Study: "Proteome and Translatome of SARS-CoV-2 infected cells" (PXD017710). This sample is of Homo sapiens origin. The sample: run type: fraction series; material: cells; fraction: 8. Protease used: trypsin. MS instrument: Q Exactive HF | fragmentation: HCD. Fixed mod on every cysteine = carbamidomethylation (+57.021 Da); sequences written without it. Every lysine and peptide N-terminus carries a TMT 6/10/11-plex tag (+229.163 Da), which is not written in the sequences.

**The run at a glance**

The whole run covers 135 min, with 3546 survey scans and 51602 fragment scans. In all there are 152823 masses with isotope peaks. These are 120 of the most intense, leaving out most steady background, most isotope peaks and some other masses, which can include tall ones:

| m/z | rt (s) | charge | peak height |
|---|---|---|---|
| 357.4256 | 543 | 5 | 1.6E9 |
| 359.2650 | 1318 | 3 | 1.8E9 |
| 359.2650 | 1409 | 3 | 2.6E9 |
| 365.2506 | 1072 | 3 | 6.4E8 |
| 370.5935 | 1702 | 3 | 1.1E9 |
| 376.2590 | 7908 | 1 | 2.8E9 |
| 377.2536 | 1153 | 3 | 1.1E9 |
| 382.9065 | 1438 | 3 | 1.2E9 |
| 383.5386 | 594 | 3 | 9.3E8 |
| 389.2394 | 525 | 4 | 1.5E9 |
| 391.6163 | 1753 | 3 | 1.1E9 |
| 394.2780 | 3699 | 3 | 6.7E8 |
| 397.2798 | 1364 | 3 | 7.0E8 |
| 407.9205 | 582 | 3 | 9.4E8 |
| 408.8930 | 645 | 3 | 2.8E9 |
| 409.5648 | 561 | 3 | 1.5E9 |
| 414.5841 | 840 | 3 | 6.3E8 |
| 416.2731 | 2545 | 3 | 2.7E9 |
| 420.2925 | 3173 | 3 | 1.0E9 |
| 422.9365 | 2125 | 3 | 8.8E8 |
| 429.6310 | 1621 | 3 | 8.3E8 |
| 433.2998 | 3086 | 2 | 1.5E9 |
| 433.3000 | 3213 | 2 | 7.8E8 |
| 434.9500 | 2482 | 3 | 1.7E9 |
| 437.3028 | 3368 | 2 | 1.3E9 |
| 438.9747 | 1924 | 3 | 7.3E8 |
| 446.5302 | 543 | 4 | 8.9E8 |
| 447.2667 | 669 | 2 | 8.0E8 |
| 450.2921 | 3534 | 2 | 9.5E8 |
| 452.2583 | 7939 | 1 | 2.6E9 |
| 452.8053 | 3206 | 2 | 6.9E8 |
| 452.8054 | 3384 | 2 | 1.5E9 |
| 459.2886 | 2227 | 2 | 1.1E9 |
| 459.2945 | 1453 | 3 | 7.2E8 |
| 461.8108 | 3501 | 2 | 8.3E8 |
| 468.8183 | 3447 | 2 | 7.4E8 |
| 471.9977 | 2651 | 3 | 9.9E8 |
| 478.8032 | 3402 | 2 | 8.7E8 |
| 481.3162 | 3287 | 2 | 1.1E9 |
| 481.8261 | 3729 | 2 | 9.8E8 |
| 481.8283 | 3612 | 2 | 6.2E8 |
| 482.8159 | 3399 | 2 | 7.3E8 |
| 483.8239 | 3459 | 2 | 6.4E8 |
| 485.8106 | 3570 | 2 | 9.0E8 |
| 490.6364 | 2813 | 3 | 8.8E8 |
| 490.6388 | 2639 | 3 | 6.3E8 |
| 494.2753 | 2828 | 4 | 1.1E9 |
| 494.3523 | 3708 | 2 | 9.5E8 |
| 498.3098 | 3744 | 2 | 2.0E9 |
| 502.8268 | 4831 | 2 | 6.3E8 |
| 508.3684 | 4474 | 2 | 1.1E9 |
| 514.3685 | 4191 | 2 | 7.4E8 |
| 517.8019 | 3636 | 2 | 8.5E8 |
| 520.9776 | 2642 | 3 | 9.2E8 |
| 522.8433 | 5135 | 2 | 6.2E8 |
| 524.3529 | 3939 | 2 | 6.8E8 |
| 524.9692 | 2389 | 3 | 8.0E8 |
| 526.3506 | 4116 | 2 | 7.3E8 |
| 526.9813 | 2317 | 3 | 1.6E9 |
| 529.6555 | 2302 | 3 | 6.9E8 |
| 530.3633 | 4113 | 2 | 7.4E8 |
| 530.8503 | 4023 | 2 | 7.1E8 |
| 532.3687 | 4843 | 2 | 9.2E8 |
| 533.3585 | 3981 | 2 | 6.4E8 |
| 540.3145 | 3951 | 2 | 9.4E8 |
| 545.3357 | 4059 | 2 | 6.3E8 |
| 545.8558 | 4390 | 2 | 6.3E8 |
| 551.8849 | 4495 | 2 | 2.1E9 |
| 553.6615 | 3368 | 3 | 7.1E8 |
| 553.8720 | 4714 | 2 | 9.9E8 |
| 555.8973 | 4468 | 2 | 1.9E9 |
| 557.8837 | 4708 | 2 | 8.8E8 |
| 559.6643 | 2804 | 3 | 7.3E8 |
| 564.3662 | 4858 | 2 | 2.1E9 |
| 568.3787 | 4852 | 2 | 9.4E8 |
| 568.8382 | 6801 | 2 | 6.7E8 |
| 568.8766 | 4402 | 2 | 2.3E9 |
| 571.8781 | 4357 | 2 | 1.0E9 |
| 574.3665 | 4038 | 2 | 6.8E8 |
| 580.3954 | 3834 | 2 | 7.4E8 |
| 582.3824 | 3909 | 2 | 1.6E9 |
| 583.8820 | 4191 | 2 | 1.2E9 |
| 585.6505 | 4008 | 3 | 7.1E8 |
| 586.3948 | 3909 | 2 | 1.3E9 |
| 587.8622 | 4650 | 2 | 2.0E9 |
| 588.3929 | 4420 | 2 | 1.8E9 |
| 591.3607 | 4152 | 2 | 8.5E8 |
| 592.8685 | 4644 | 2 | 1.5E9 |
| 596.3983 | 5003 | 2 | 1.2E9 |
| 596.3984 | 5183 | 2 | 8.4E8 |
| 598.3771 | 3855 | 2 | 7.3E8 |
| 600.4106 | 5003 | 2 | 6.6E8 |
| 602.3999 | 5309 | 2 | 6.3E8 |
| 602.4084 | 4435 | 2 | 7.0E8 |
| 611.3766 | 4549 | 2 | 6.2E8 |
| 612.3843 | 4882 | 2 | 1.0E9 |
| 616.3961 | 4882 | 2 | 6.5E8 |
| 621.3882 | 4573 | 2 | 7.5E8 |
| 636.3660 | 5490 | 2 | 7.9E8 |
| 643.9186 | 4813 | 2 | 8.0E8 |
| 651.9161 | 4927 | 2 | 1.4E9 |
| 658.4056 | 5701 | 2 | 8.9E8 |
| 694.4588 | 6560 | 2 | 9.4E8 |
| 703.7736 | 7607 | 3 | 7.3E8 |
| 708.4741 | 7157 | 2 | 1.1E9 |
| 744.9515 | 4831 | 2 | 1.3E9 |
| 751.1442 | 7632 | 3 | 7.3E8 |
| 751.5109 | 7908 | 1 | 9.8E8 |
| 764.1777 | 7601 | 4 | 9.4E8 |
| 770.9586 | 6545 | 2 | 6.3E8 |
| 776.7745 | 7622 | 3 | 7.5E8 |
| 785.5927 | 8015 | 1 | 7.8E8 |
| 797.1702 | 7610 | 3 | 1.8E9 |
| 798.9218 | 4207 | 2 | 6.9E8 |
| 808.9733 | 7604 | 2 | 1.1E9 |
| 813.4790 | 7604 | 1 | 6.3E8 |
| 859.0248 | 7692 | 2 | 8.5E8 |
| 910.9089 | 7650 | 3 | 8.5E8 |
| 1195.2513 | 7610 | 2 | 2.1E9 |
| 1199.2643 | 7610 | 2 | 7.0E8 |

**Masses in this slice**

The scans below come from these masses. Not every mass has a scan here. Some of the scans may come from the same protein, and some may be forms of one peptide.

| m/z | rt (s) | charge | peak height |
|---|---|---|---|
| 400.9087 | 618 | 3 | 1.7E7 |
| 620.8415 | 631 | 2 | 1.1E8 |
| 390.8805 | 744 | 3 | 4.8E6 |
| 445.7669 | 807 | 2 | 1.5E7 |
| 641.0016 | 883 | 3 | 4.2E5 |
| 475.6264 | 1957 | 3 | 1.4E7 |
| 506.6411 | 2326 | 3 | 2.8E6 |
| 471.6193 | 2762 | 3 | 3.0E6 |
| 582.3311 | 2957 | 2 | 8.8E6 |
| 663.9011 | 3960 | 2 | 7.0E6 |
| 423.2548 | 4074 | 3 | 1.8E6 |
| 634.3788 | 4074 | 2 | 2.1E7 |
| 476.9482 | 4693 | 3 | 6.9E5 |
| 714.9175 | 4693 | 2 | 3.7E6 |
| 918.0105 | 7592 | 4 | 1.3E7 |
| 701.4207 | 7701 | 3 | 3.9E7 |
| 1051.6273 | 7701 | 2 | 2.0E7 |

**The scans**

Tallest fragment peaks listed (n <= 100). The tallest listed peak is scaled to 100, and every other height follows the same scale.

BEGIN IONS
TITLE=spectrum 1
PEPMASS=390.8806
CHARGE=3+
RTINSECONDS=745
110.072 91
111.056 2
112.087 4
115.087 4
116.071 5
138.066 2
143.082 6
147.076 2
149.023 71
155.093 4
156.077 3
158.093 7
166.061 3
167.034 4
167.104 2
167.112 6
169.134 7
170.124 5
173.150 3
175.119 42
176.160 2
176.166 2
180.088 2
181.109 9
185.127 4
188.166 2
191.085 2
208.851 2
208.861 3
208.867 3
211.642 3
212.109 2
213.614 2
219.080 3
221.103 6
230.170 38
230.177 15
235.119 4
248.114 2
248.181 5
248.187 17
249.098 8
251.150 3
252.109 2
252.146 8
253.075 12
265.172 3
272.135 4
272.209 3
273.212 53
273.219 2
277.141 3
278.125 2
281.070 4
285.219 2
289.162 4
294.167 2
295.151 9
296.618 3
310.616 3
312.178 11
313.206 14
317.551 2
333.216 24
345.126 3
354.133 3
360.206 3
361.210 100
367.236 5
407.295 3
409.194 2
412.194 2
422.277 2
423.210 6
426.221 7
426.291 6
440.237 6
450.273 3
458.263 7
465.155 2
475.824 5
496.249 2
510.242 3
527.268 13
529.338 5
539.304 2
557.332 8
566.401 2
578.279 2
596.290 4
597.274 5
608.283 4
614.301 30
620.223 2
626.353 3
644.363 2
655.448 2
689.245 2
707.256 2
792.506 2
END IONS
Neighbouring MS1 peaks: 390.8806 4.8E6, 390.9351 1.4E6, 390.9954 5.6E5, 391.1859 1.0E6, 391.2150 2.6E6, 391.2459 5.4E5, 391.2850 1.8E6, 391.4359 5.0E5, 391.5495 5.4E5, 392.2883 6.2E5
Best candidate: MPVSSQHR 0.99
What each peak is:
y1	175.12
y2	312.18
y3	440.24
y4	527.27
y5	614.30
b1	361.21
b2	458.26
b3	557.33
b4	644.36
y1-NH3	158.09
y2-H2O	294.17
y2-NH3	295.15
y3-NH3	423.21
y3-NH3++	212.11
y4-NH3	510.24
y5-H2O	596.29
y5-NH3	597.27
b4-H2O	626.35
a1	333.22
a3	529.34
imm(H)	110.07
imm(R-NH3)	112.09
whole tag	230.17

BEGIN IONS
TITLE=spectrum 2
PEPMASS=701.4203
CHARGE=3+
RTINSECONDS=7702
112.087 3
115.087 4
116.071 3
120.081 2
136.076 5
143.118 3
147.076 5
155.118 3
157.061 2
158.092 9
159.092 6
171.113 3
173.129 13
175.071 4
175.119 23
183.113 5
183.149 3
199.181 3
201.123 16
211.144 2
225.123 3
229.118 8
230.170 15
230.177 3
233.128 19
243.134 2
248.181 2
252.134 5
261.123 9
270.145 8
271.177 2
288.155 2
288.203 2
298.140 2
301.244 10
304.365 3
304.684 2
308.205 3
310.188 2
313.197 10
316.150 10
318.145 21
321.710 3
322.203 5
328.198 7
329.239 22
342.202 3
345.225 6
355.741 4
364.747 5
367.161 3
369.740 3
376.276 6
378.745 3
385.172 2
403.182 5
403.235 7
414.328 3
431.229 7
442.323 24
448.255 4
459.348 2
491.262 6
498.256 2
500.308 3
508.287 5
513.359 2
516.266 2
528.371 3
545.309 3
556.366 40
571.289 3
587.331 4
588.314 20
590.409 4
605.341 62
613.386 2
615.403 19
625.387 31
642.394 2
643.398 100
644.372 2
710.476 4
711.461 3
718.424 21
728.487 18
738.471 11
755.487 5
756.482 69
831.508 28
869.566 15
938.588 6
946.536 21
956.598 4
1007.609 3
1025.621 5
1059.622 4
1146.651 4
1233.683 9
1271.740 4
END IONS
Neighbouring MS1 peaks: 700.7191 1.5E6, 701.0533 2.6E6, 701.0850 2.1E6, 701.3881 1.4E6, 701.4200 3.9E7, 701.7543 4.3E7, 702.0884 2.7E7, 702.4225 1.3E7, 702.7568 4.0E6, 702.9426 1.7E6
Best candidate: VLNSIISSLDLLPYGLR 0.99
What each peak is:
y1	175.12
y2	288.20
y3	345.23
y4	508.29
y5	605.34
y6	718.42
y7	831.51
y8	946.54
y9	1059.62
y10	1146.65
y11	1233.68
b1	329.24
b2	442.32
b3	556.37
b4	643.40
b5	756.48
b6	869.57
b7	956.60
b10	1271.74
y1-NH3	158.09
y2-NH3	271.18
y3-NH3	328.20
y4-NH3	491.26
y5-NH3	588.31
b4-H2O	625.39
b5-H2O	738.47
b7-H2O	938.59
b8-H2O	1025.62
a1	301.24
a2	414.33
a3	528.37
a4	615.40
a5	728.49
internal GL-CO	143.12
internal SS-CO	147.08
internal SS-H2O	157.06
internal GL	171.11
internal SI-CO	173.13
internal SS	175.07
internal SI-H2O	183.11
internal LP-CO	183.15
internal SI	201.12
internal LP	211.14
internal LD	229.12
internal PY-CO	233.13
internal PY	261.12
internal ISS-H2O	270.15
internal ISS	288.16
internal SLD-H2O	298.14
internal SLD	316.15
internal PYG	318.15
internal LDL	342.20
internal SSLD	403.18
internal LPYG	431.23
imm(R-NH3)	112.09
imm(Y)	136.08
whole tag	230.17

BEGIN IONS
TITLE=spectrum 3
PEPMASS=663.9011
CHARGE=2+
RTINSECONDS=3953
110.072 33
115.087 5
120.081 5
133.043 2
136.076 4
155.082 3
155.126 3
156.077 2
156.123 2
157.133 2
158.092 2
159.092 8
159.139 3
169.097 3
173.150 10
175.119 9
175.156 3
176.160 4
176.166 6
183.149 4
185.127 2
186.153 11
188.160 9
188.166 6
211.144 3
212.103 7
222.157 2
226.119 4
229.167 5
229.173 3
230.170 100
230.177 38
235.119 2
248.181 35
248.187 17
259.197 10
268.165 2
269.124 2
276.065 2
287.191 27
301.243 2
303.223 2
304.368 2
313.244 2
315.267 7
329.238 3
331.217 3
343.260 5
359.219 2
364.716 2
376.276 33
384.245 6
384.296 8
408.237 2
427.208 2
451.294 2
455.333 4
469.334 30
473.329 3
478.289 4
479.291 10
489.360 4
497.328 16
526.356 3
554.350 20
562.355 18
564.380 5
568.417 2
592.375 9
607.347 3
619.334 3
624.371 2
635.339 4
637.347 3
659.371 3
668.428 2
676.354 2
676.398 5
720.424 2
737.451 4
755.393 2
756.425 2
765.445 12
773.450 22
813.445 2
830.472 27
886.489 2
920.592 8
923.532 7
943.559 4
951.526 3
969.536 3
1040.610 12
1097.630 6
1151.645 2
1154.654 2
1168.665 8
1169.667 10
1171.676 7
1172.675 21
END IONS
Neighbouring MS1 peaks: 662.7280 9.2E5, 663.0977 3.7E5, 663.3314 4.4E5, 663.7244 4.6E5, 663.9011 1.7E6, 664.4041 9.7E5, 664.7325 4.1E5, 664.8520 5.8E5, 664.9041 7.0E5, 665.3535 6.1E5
Best candidate: GPLGPNWK 0.99
What each peak is:
y1	376.28
y2	562.36
y3	676.40
y4	773.45
y5	830.47
y6	943.56
y7	1040.61
b1	287.19
b2	384.25
b3	497.33
b4	554.35
b6	765.45
b7	951.53
y3-NH3	659.37
y4-NH3	756.43
y5-NH3	813.45
a1	259.20
a3	469.33
a4	526.36
a6	737.45
a7	923.53
internal PLG	268.17
internal GPN	269.12
imm(W)	159.09
whole tag	230.17

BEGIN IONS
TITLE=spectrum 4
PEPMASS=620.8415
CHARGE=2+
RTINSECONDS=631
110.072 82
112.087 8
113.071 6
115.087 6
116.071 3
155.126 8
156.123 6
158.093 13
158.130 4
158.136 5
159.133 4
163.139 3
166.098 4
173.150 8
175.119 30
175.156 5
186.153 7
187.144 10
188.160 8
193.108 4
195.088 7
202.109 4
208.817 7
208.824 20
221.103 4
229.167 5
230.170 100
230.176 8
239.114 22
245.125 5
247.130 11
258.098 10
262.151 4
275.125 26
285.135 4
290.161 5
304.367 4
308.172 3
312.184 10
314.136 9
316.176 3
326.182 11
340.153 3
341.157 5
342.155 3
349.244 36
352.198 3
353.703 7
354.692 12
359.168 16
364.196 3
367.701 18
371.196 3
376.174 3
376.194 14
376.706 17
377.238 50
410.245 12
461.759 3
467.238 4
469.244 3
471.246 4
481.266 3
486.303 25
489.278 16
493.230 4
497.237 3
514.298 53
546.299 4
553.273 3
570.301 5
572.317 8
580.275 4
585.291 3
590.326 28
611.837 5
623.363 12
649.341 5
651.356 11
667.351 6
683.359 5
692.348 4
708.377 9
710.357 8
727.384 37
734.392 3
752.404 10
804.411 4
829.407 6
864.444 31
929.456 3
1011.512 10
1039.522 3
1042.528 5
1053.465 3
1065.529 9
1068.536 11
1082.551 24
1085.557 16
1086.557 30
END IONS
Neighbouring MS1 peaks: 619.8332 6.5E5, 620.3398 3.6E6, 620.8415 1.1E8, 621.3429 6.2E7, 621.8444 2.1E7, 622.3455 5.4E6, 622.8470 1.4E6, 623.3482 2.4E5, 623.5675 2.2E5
Best candidate: FHHTIGGSR 0.99
What each peak is:
y1	175.12
y2	262.15
y4	376.19
y5	489.28
y6	590.33
y7	727.38
y7++	364.20
y8	864.44
b1	377.24
b2	514.30
b3	651.36
b4	752.40
b4++	376.71
b6++	461.76
y1-NH3	158.09
y2-NH3	245.13
y4-NH3	359.17
y6-H2O	572.32
y7-NH3	710.36
b4-H2O	734.39
b4-H2O++	367.70
b7-H2O++	481.27
a1	349.24
a2	486.30
a3	623.36
prec-H2O++	611.84
internal HT-H2O	221.10
internal HT	239.11
internal HH-CO	247.13
internal HH	275.13
internal HTI	352.20
internal HHT	376.17
imm(H)	110.07
imm(R-NH3)	112.09
whole tag	230.17

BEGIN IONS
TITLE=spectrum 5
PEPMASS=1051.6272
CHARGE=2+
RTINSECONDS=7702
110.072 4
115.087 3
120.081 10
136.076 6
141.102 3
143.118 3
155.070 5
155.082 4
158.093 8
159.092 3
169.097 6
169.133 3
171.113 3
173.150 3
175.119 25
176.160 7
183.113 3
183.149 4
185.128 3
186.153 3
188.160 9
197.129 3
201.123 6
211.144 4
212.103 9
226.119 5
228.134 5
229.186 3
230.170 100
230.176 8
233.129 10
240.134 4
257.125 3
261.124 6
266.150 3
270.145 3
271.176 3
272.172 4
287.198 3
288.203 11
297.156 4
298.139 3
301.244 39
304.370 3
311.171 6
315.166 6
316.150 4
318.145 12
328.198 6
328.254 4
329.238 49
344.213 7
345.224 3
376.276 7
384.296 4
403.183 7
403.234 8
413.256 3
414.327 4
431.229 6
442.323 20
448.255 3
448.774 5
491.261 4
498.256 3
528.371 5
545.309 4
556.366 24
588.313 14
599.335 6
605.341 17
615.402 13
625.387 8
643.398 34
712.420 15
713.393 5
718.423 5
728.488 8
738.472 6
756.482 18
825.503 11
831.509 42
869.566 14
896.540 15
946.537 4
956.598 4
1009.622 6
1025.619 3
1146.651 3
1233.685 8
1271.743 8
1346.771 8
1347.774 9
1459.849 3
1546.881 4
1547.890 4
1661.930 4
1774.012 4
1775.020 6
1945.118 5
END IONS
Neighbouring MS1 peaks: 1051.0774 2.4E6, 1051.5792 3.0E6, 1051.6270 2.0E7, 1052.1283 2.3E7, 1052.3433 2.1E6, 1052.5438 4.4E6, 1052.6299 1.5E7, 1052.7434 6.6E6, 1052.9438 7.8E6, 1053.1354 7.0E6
Same neutral mass as scan 2, at another charge and at about the same time. Shared peaks include scan 2's y2, y3, y5, y6, y7, y8, y10 and y11.
Best candidate: VLNSIISSLDLLPYGLR 0.99
What each peak is:
y1	175.12
y2	288.20
y3	345.22
y5	605.34
y6	718.42
y7	831.51
y8	946.54
y10	1146.65
y11	1233.69
y12	1346.77
y13	1459.85
y14	1546.88
y16	1774.01
b1	329.24
b2	442.32
b3	556.37
b4	643.40
b5	756.48
b6	869.57
b7	956.60
b10	1271.74
y1-NH3	158.09
y2-NH3	271.18
y3-NH3	328.20
y4-NH3	491.26
y5-NH3	588.31
b4-H2O	625.39
b5-H2O	738.47
b8-H2O	1025.62
a1	301.24
a2	414.33
a3	528.37
a4	615.40
a5	728.49
internal GL-CO	143.12
internal GL	171.11
internal SI-H2O	183.11
internal LP-CO	183.15
internal SI	201.12
internal LP	211.14
internal LN	228.13
internal PY-CO	233.13
internal PY	261.12
internal LNS-H2O	297.16
internal SLD-H2O	298.14
internal LNS	315.17
internal SLD	316.15
internal PYG	318.15
internal SSLD	403.18
internal LPYG	431.23
imm(Y)	136.08
whole tag	230.17
y12 M+1	1347.77
y14 M+1	1547.89
y16 M+1	1775.02

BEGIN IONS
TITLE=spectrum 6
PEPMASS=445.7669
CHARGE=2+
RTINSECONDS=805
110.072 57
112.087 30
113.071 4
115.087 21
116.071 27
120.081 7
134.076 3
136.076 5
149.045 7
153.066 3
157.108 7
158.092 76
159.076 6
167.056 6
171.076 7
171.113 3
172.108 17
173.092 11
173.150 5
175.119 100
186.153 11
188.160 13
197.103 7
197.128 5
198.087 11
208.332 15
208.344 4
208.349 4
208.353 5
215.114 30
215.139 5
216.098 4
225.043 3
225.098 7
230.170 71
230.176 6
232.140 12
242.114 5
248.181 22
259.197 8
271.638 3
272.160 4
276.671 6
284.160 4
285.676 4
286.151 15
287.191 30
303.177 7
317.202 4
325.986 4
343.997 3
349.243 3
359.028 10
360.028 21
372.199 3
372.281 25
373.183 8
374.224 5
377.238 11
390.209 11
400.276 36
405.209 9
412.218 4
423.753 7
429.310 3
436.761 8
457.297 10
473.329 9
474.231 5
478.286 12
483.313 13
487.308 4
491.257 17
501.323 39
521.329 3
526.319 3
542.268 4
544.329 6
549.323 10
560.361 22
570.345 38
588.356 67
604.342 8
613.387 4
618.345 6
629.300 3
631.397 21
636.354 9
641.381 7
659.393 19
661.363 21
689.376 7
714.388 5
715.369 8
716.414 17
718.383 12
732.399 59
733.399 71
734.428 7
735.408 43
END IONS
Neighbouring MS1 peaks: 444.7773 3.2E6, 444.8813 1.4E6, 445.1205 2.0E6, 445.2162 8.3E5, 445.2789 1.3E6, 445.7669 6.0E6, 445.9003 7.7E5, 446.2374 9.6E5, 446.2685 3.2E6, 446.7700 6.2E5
Best candidate: GLTSAGR 0.99
What each peak is:
y1	175.12
y2	232.14
y3	303.18
y4	390.21
y5	491.26
y6	604.34
b1	287.19
b2	400.28
b3	501.32
b4	588.36
b5	659.39
b6	716.41
y1-H2O	157.11
y1-NH3	158.09
y2-NH3	215.11
y3-NH3	286.15
y4-H2O	372.20
y4-NH3	373.18
y5-NH3	474.23
b3-H2O	483.31
b4-H2O	570.35
b5-H2O	641.38
a1	259.20
a2	372.28
a3	473.33
a4	560.36
a5	631.40
prec-H2O++	436.76
internal SA	159.08
internal LT-H2O	197.13
internal SAG-H2O	198.09
internal LT	215.14
internal SAG	216.10
imm(R-NH3)	112.09
whole tag	230.17

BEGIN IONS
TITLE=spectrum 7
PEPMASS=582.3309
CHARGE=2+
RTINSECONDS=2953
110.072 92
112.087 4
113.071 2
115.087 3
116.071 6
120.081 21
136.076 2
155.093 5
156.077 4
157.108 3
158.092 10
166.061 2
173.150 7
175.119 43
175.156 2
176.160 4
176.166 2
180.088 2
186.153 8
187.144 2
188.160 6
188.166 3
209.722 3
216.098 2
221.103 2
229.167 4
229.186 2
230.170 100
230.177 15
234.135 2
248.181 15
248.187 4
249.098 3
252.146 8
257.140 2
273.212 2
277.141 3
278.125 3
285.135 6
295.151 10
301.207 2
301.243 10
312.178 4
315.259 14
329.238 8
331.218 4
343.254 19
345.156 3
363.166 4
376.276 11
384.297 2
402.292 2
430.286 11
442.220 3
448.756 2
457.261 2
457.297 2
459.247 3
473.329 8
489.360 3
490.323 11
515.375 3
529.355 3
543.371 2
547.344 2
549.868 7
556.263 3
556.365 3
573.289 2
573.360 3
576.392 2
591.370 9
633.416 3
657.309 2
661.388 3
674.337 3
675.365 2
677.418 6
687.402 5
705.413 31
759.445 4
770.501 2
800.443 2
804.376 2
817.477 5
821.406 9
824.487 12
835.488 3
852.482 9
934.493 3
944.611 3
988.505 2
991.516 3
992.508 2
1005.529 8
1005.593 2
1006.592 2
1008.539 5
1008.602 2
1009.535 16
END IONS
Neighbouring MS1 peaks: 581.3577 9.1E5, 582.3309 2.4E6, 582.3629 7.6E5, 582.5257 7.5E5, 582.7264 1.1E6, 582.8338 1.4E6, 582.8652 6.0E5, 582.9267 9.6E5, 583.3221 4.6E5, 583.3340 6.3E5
Best candidate: IFTNFHR 0.50; or LFTNFHR 0.50
These differ only by I and L, which have the same mass.
What each peak is, taking the likeliest candidate:
y1	175.12
y2	312.18
y3	459.25
y4	573.29
y5	674.34
y6	821.41
b1	343.25
b2	490.32
b3	591.37
b4	705.41
b5	852.48
y1-H2O	157.11
y1-NH3	158.09
y2-NH3	295.15
y3-NH3	442.22
y4-NH3	556.26
y5-NH3	657.31
y6-NH3	804.38
b3-H2O	573.36
b4-H2O	687.40
a1	315.26
a4	677.42
a5	824.49
internal TN	216.10
internal FH-CO	257.14
internal FH	285.14
internal FTN-H2O	345.16
internal FTN	363.17
imm(H)	110.07
imm(R-NH3)	112.09
imm(F)	120.08
whole tag	230.17

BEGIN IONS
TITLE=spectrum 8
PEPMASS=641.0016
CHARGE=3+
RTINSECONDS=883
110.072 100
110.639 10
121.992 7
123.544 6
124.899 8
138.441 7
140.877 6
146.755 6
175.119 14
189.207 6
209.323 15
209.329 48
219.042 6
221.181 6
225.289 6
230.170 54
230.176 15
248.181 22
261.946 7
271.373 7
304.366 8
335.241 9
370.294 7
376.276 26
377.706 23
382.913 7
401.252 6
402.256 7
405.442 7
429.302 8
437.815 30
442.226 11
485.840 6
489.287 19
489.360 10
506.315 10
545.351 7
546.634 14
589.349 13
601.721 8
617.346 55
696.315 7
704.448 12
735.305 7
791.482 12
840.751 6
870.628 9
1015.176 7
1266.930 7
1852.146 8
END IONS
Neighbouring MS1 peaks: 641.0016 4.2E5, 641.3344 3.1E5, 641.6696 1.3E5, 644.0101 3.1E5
Best candidate: ATSQHECSSSQLK 0.99
What each peak is:
y1	376.28
y2	489.36
y4	704.45
y5	791.48
b2	402.26
b3	489.29
b4	617.35
b5++	377.71
b6++	442.23
a4	589.35
imm(H)	110.07
whole tag	230.17

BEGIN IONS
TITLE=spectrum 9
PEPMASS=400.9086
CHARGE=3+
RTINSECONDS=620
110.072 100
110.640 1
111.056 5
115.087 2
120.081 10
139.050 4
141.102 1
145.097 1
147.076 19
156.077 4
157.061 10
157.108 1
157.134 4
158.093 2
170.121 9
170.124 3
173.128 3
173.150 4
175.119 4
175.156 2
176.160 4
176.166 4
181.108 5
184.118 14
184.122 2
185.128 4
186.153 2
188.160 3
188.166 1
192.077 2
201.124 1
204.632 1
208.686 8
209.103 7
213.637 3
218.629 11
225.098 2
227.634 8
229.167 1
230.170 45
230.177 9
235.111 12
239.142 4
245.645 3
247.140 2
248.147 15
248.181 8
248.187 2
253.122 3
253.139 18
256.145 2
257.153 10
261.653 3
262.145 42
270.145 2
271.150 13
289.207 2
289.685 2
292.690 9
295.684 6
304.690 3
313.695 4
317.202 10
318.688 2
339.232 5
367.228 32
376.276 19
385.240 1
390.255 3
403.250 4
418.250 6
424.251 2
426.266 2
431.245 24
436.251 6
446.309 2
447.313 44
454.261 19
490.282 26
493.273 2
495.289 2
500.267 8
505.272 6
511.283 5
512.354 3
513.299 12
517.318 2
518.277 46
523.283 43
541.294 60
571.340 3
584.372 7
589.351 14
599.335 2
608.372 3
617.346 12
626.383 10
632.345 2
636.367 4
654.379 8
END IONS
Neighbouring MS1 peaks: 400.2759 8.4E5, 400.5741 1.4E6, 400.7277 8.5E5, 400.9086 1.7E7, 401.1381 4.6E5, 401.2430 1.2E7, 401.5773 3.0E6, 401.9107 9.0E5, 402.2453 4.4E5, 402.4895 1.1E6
Best candidate: SNSVHAK 0.95
What each peak is:
y1	376.28
y2	447.31
y3	584.37
y3++	292.69
b1	317.20
b2	431.25
b3	518.28
b4	617.35
b3-H2O	500.27
b4-H2O	599.34
a1	289.21
a2	403.25
a3	490.28
a4	589.35
imm(H)	110.07
whole tag	230.17

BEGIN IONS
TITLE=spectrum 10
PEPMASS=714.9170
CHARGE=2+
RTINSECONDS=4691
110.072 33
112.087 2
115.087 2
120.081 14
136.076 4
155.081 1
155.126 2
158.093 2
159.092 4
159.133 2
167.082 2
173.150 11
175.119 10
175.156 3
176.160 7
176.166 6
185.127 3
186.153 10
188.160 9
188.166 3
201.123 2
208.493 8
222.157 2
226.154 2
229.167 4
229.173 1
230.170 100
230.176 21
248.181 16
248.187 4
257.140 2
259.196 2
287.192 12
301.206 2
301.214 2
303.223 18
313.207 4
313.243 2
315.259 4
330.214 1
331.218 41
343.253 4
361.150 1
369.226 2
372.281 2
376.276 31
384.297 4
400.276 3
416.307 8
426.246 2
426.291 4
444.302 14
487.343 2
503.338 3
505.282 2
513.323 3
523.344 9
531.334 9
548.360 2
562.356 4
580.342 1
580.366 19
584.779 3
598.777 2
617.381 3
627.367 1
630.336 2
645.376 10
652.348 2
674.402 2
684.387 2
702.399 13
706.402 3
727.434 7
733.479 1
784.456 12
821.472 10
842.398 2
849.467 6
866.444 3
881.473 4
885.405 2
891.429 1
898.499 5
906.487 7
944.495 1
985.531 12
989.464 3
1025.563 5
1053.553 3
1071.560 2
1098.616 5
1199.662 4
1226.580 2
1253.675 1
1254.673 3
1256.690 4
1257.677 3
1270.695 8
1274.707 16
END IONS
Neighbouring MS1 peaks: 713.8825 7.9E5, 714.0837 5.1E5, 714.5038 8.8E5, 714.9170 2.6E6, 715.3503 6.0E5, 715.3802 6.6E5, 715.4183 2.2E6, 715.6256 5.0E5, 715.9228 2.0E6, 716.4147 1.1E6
Best candidate: TISNGFGFK 0.99
What each peak is:
y1	376.28
y2	523.34
y3	580.37
y4	727.43
y5	784.46
y6	898.50
y7	985.53
y8	1098.62
b1	331.22
b2	444.30
b3	531.33
b4	645.38
b5	702.40
b6	849.47
b7	906.49
b8	1053.55
y3-H2O	562.36
y6-NH3	881.47
b2-H2O	426.29
b3-H2O	513.32
b4-H2O	627.37
b5-H2O	684.39
a1	303.22
a2	416.31
a3	503.34
a4	617.38
a5	674.40
a6	821.47
a8	1025.56
prec-NH3++	706.40
imm(F)	120.08
whole tag	230.17

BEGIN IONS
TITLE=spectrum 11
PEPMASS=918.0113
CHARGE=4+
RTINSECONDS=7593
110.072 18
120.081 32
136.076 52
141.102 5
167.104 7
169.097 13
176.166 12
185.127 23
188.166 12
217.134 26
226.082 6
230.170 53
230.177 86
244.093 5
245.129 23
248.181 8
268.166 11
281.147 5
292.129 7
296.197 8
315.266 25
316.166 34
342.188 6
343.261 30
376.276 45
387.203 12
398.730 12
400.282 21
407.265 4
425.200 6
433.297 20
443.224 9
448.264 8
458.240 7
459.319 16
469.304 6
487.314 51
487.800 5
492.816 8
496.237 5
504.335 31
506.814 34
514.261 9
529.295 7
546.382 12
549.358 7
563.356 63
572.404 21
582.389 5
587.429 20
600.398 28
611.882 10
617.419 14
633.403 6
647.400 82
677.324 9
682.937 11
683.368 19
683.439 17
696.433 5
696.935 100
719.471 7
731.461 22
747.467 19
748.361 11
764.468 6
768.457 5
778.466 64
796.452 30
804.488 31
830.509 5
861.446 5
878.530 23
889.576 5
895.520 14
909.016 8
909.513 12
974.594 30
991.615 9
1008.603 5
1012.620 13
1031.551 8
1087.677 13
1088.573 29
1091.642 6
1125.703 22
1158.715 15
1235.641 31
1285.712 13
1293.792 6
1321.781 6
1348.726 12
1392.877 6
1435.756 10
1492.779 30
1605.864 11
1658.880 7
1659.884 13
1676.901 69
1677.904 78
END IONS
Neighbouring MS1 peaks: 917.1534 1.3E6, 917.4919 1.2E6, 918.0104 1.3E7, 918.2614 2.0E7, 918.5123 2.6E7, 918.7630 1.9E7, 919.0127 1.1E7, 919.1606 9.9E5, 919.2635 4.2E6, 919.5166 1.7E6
Best candidate: KPEAQLPAVYPFAAAMYQNELFNLQK 0.99
What each peak is:
y1	376.28
y2	504.34
y3	617.42
y4	731.46
y5	878.53
y6	991.62
b1	587.43
b3++	407.27
b5	1012.62
b5++	506.81
b6	1125.70
b6++	563.36
b7++	611.88
b8	1293.79
b8++	647.40
b9++	696.94
b10++	778.47
y3-NH3	600.40
y6-NH3	974.59
y6-NH3++	487.80
internal PAV	268.17
internal PFA	316.17
internal PFAA	387.20
internal PFAAA	458.24
imm(F)	120.08
imm(Y)	136.08
whole tag	230.17

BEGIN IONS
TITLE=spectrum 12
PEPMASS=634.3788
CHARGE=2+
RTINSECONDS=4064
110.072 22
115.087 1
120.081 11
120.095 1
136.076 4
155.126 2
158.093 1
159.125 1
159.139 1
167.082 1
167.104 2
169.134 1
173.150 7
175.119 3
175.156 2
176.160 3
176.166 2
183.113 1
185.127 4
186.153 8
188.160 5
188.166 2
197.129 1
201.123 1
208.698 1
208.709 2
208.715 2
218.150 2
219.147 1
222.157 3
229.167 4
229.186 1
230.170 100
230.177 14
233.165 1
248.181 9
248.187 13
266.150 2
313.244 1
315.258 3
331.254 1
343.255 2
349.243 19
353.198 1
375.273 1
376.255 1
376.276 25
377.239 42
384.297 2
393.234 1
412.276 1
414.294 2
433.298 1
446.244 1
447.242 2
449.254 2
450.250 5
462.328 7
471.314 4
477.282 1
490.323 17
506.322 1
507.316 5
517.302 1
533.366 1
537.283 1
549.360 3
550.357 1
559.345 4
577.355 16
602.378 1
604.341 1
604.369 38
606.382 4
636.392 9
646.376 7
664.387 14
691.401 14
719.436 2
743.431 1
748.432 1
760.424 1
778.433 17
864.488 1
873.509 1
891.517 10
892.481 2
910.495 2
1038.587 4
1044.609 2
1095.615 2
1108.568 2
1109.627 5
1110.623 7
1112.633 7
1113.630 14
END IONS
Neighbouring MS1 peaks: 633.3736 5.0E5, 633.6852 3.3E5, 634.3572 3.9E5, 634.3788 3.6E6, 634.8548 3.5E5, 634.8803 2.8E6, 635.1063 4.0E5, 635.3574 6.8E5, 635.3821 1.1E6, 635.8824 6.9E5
Best candidate: FISSPMK 0.85
What each peak is:
y1	376.28
y2	507.32
y3	604.37
y4	691.40
y5	778.43
y6	891.52
b1	377.24
b2	490.32
b3	577.36
b4	664.39
b6	892.48
y5-H2O	760.42
y6-H2O	873.51
b3-H2O	559.35
b4-H2O	646.38
b5-H2O	743.43
a1	349.24
a2	462.33
a3	549.36
a4	636.39
a6	864.49
internal IS-H2O	183.11
internal IS	201.12
imm(F)	120.08
whole tag	230.17

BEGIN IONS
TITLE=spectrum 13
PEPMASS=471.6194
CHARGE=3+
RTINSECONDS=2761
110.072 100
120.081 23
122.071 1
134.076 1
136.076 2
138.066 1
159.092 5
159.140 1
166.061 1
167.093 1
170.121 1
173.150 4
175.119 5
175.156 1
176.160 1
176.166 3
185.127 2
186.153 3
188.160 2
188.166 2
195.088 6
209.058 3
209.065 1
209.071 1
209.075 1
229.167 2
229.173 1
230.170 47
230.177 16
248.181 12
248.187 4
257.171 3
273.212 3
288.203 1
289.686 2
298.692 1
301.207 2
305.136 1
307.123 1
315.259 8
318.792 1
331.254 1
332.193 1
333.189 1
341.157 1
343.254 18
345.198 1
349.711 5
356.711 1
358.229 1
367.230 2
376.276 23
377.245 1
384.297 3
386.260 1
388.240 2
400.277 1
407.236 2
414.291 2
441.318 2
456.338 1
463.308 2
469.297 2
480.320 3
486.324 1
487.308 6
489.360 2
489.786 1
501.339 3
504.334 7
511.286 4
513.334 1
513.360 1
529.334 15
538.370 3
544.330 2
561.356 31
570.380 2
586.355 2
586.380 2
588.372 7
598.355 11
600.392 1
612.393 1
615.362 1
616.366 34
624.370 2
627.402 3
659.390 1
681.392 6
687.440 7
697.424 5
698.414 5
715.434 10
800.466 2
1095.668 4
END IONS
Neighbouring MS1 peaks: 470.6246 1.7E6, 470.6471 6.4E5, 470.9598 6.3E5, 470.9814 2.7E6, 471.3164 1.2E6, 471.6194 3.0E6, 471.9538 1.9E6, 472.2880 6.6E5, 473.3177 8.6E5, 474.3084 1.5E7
Best candidate: LWSVHGQK 0.99
What each peak is:
y1	376.28
y2	504.33
y3	561.36
y4	698.41
y4++	349.71
b1	343.25
b2	529.33
b3	616.37
b4	715.43
y2-H2O	486.32
y2-NH3	487.31
y3-NH3	544.33
y4-NH3	681.39
b3-H2O	598.36
b4-H2O	697.42
a1	315.26
a2	501.34
a3	588.37
a4	687.44
internal HG-CO	167.09
internal HG	195.09
imm(H)	110.07
imm(W)	159.09
whole tag	230.17

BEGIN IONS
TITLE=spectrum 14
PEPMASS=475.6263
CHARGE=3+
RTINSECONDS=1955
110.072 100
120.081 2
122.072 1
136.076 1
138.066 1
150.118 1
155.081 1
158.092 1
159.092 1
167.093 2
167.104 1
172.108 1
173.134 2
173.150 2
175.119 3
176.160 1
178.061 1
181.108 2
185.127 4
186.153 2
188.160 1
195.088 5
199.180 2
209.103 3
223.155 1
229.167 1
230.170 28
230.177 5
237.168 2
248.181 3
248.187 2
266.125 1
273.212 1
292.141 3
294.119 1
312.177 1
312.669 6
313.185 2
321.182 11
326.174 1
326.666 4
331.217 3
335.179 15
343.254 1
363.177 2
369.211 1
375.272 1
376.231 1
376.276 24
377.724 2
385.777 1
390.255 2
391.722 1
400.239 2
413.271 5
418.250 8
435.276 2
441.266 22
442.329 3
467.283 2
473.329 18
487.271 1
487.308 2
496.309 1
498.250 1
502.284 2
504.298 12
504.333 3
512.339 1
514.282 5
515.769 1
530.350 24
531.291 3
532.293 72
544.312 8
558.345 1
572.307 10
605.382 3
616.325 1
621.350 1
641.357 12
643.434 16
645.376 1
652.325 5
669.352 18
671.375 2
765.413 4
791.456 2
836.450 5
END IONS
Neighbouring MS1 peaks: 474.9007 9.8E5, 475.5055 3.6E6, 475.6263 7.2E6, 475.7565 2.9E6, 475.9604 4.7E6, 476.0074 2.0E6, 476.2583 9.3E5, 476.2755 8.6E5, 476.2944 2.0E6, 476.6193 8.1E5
Best candidate: TSNHLLGPK 0.90
What each peak is:
y1	376.28
y2	473.33
y2++	237.17
y3	530.35
y4	643.43
b1	331.22
b2	418.25
b3	532.29
b4	669.35
b4++	335.18
b5++	391.72
y3-H2O	512.34
b2-H2O	400.24
b3-H2O	514.28
b4-NH3	652.33
b4-H2O++	326.17
b4-NH3++	326.67
b5-NH3	765.41
a2	390.26
a3	504.30
a4	641.36
internal GP	155.08
imm(H)	110.07
whole tag	230.17

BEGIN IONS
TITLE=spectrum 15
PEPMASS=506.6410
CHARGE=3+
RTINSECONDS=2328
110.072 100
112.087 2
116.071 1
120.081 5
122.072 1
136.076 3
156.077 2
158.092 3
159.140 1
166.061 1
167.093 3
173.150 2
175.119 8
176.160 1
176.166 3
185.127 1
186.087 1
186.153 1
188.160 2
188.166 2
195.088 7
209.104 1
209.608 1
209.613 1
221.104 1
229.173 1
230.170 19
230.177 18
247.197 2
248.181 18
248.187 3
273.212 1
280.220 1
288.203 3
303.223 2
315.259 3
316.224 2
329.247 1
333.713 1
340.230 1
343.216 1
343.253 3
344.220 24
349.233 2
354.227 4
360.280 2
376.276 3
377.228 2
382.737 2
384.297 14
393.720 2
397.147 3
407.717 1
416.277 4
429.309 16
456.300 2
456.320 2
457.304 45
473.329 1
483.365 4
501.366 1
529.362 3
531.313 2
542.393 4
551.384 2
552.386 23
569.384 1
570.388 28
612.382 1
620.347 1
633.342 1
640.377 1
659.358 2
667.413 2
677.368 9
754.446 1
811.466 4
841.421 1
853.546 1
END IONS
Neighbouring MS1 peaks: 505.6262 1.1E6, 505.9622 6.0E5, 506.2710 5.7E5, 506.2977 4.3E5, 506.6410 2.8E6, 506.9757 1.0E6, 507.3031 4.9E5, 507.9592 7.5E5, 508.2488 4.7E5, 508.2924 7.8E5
Best candidate: none found

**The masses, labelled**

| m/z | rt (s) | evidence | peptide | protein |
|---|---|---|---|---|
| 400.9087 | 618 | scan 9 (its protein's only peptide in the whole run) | SNSVHAK | SENP8 (rests on one peptide) |
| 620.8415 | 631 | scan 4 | FHHTIGGSR | RPL15 |
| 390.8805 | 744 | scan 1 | MPVSSQHR | RAF1 |
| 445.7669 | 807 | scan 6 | GLTSAGR | RPL15 |
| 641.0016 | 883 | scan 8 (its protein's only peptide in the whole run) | ATSQHECSSSQLK | ATR (rests on one peptide) |
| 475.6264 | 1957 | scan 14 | TSNHLLGPK | - |
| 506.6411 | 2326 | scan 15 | unknown | - |
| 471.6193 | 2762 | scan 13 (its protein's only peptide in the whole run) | LWSVHGQK | CDC45 (rests on one peptide) |
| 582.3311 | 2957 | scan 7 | IFTNFHR (I or L uncertain) | PITPNB (or a close relative) |
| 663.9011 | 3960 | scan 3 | GPLGPNWK | PITPNB (or a close relative) |
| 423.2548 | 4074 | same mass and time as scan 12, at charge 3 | FISSPMK | IGF2R |
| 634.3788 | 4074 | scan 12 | FISSPMK | IGF2R |
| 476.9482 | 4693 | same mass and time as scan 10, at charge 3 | TISNGFGFK | RAF1 |
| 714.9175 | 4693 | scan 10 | TISNGFGFK | RAF1 |
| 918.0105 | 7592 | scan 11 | KPEAQLPAVYPFAAAMYQNELFNLQK | IQGAP2 |
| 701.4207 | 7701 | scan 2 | VLNSIISSLDLLPYGLR | IQGAP2 |
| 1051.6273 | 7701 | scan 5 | VLNSIISSLDLLPYGLR | IQGAP2 |

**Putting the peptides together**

- Scans 1 and 10: 2 peptides of RAF proto-oncogene serine/threonine-protein kinase (RAF1, P04049). These scans cover residues 10-18 and 224-231 of its 648 residues.
- Scans 2, 5 and 11: 2 peptides of Ras GTPase-activating-like protein IQGAP2 (IQGAP2, Q13576). These scans cover residues 328-353 and 1058-1074 of its 1575 residues.
- Scans 3 and 7: 2 peptides of Phosphatidylinositol transfer protein beta isoform (PITPNB, P48739). These scans cover residues 171-178 and 220-226 of its 271 residues. Each could also come from a close relative.
- Scans 4 and 6: 2 peptides of Large ribosomal subunit protein eL15 (RPL15, P61313). These scans cover residues 163-169 and 180-188 of its 204 residues.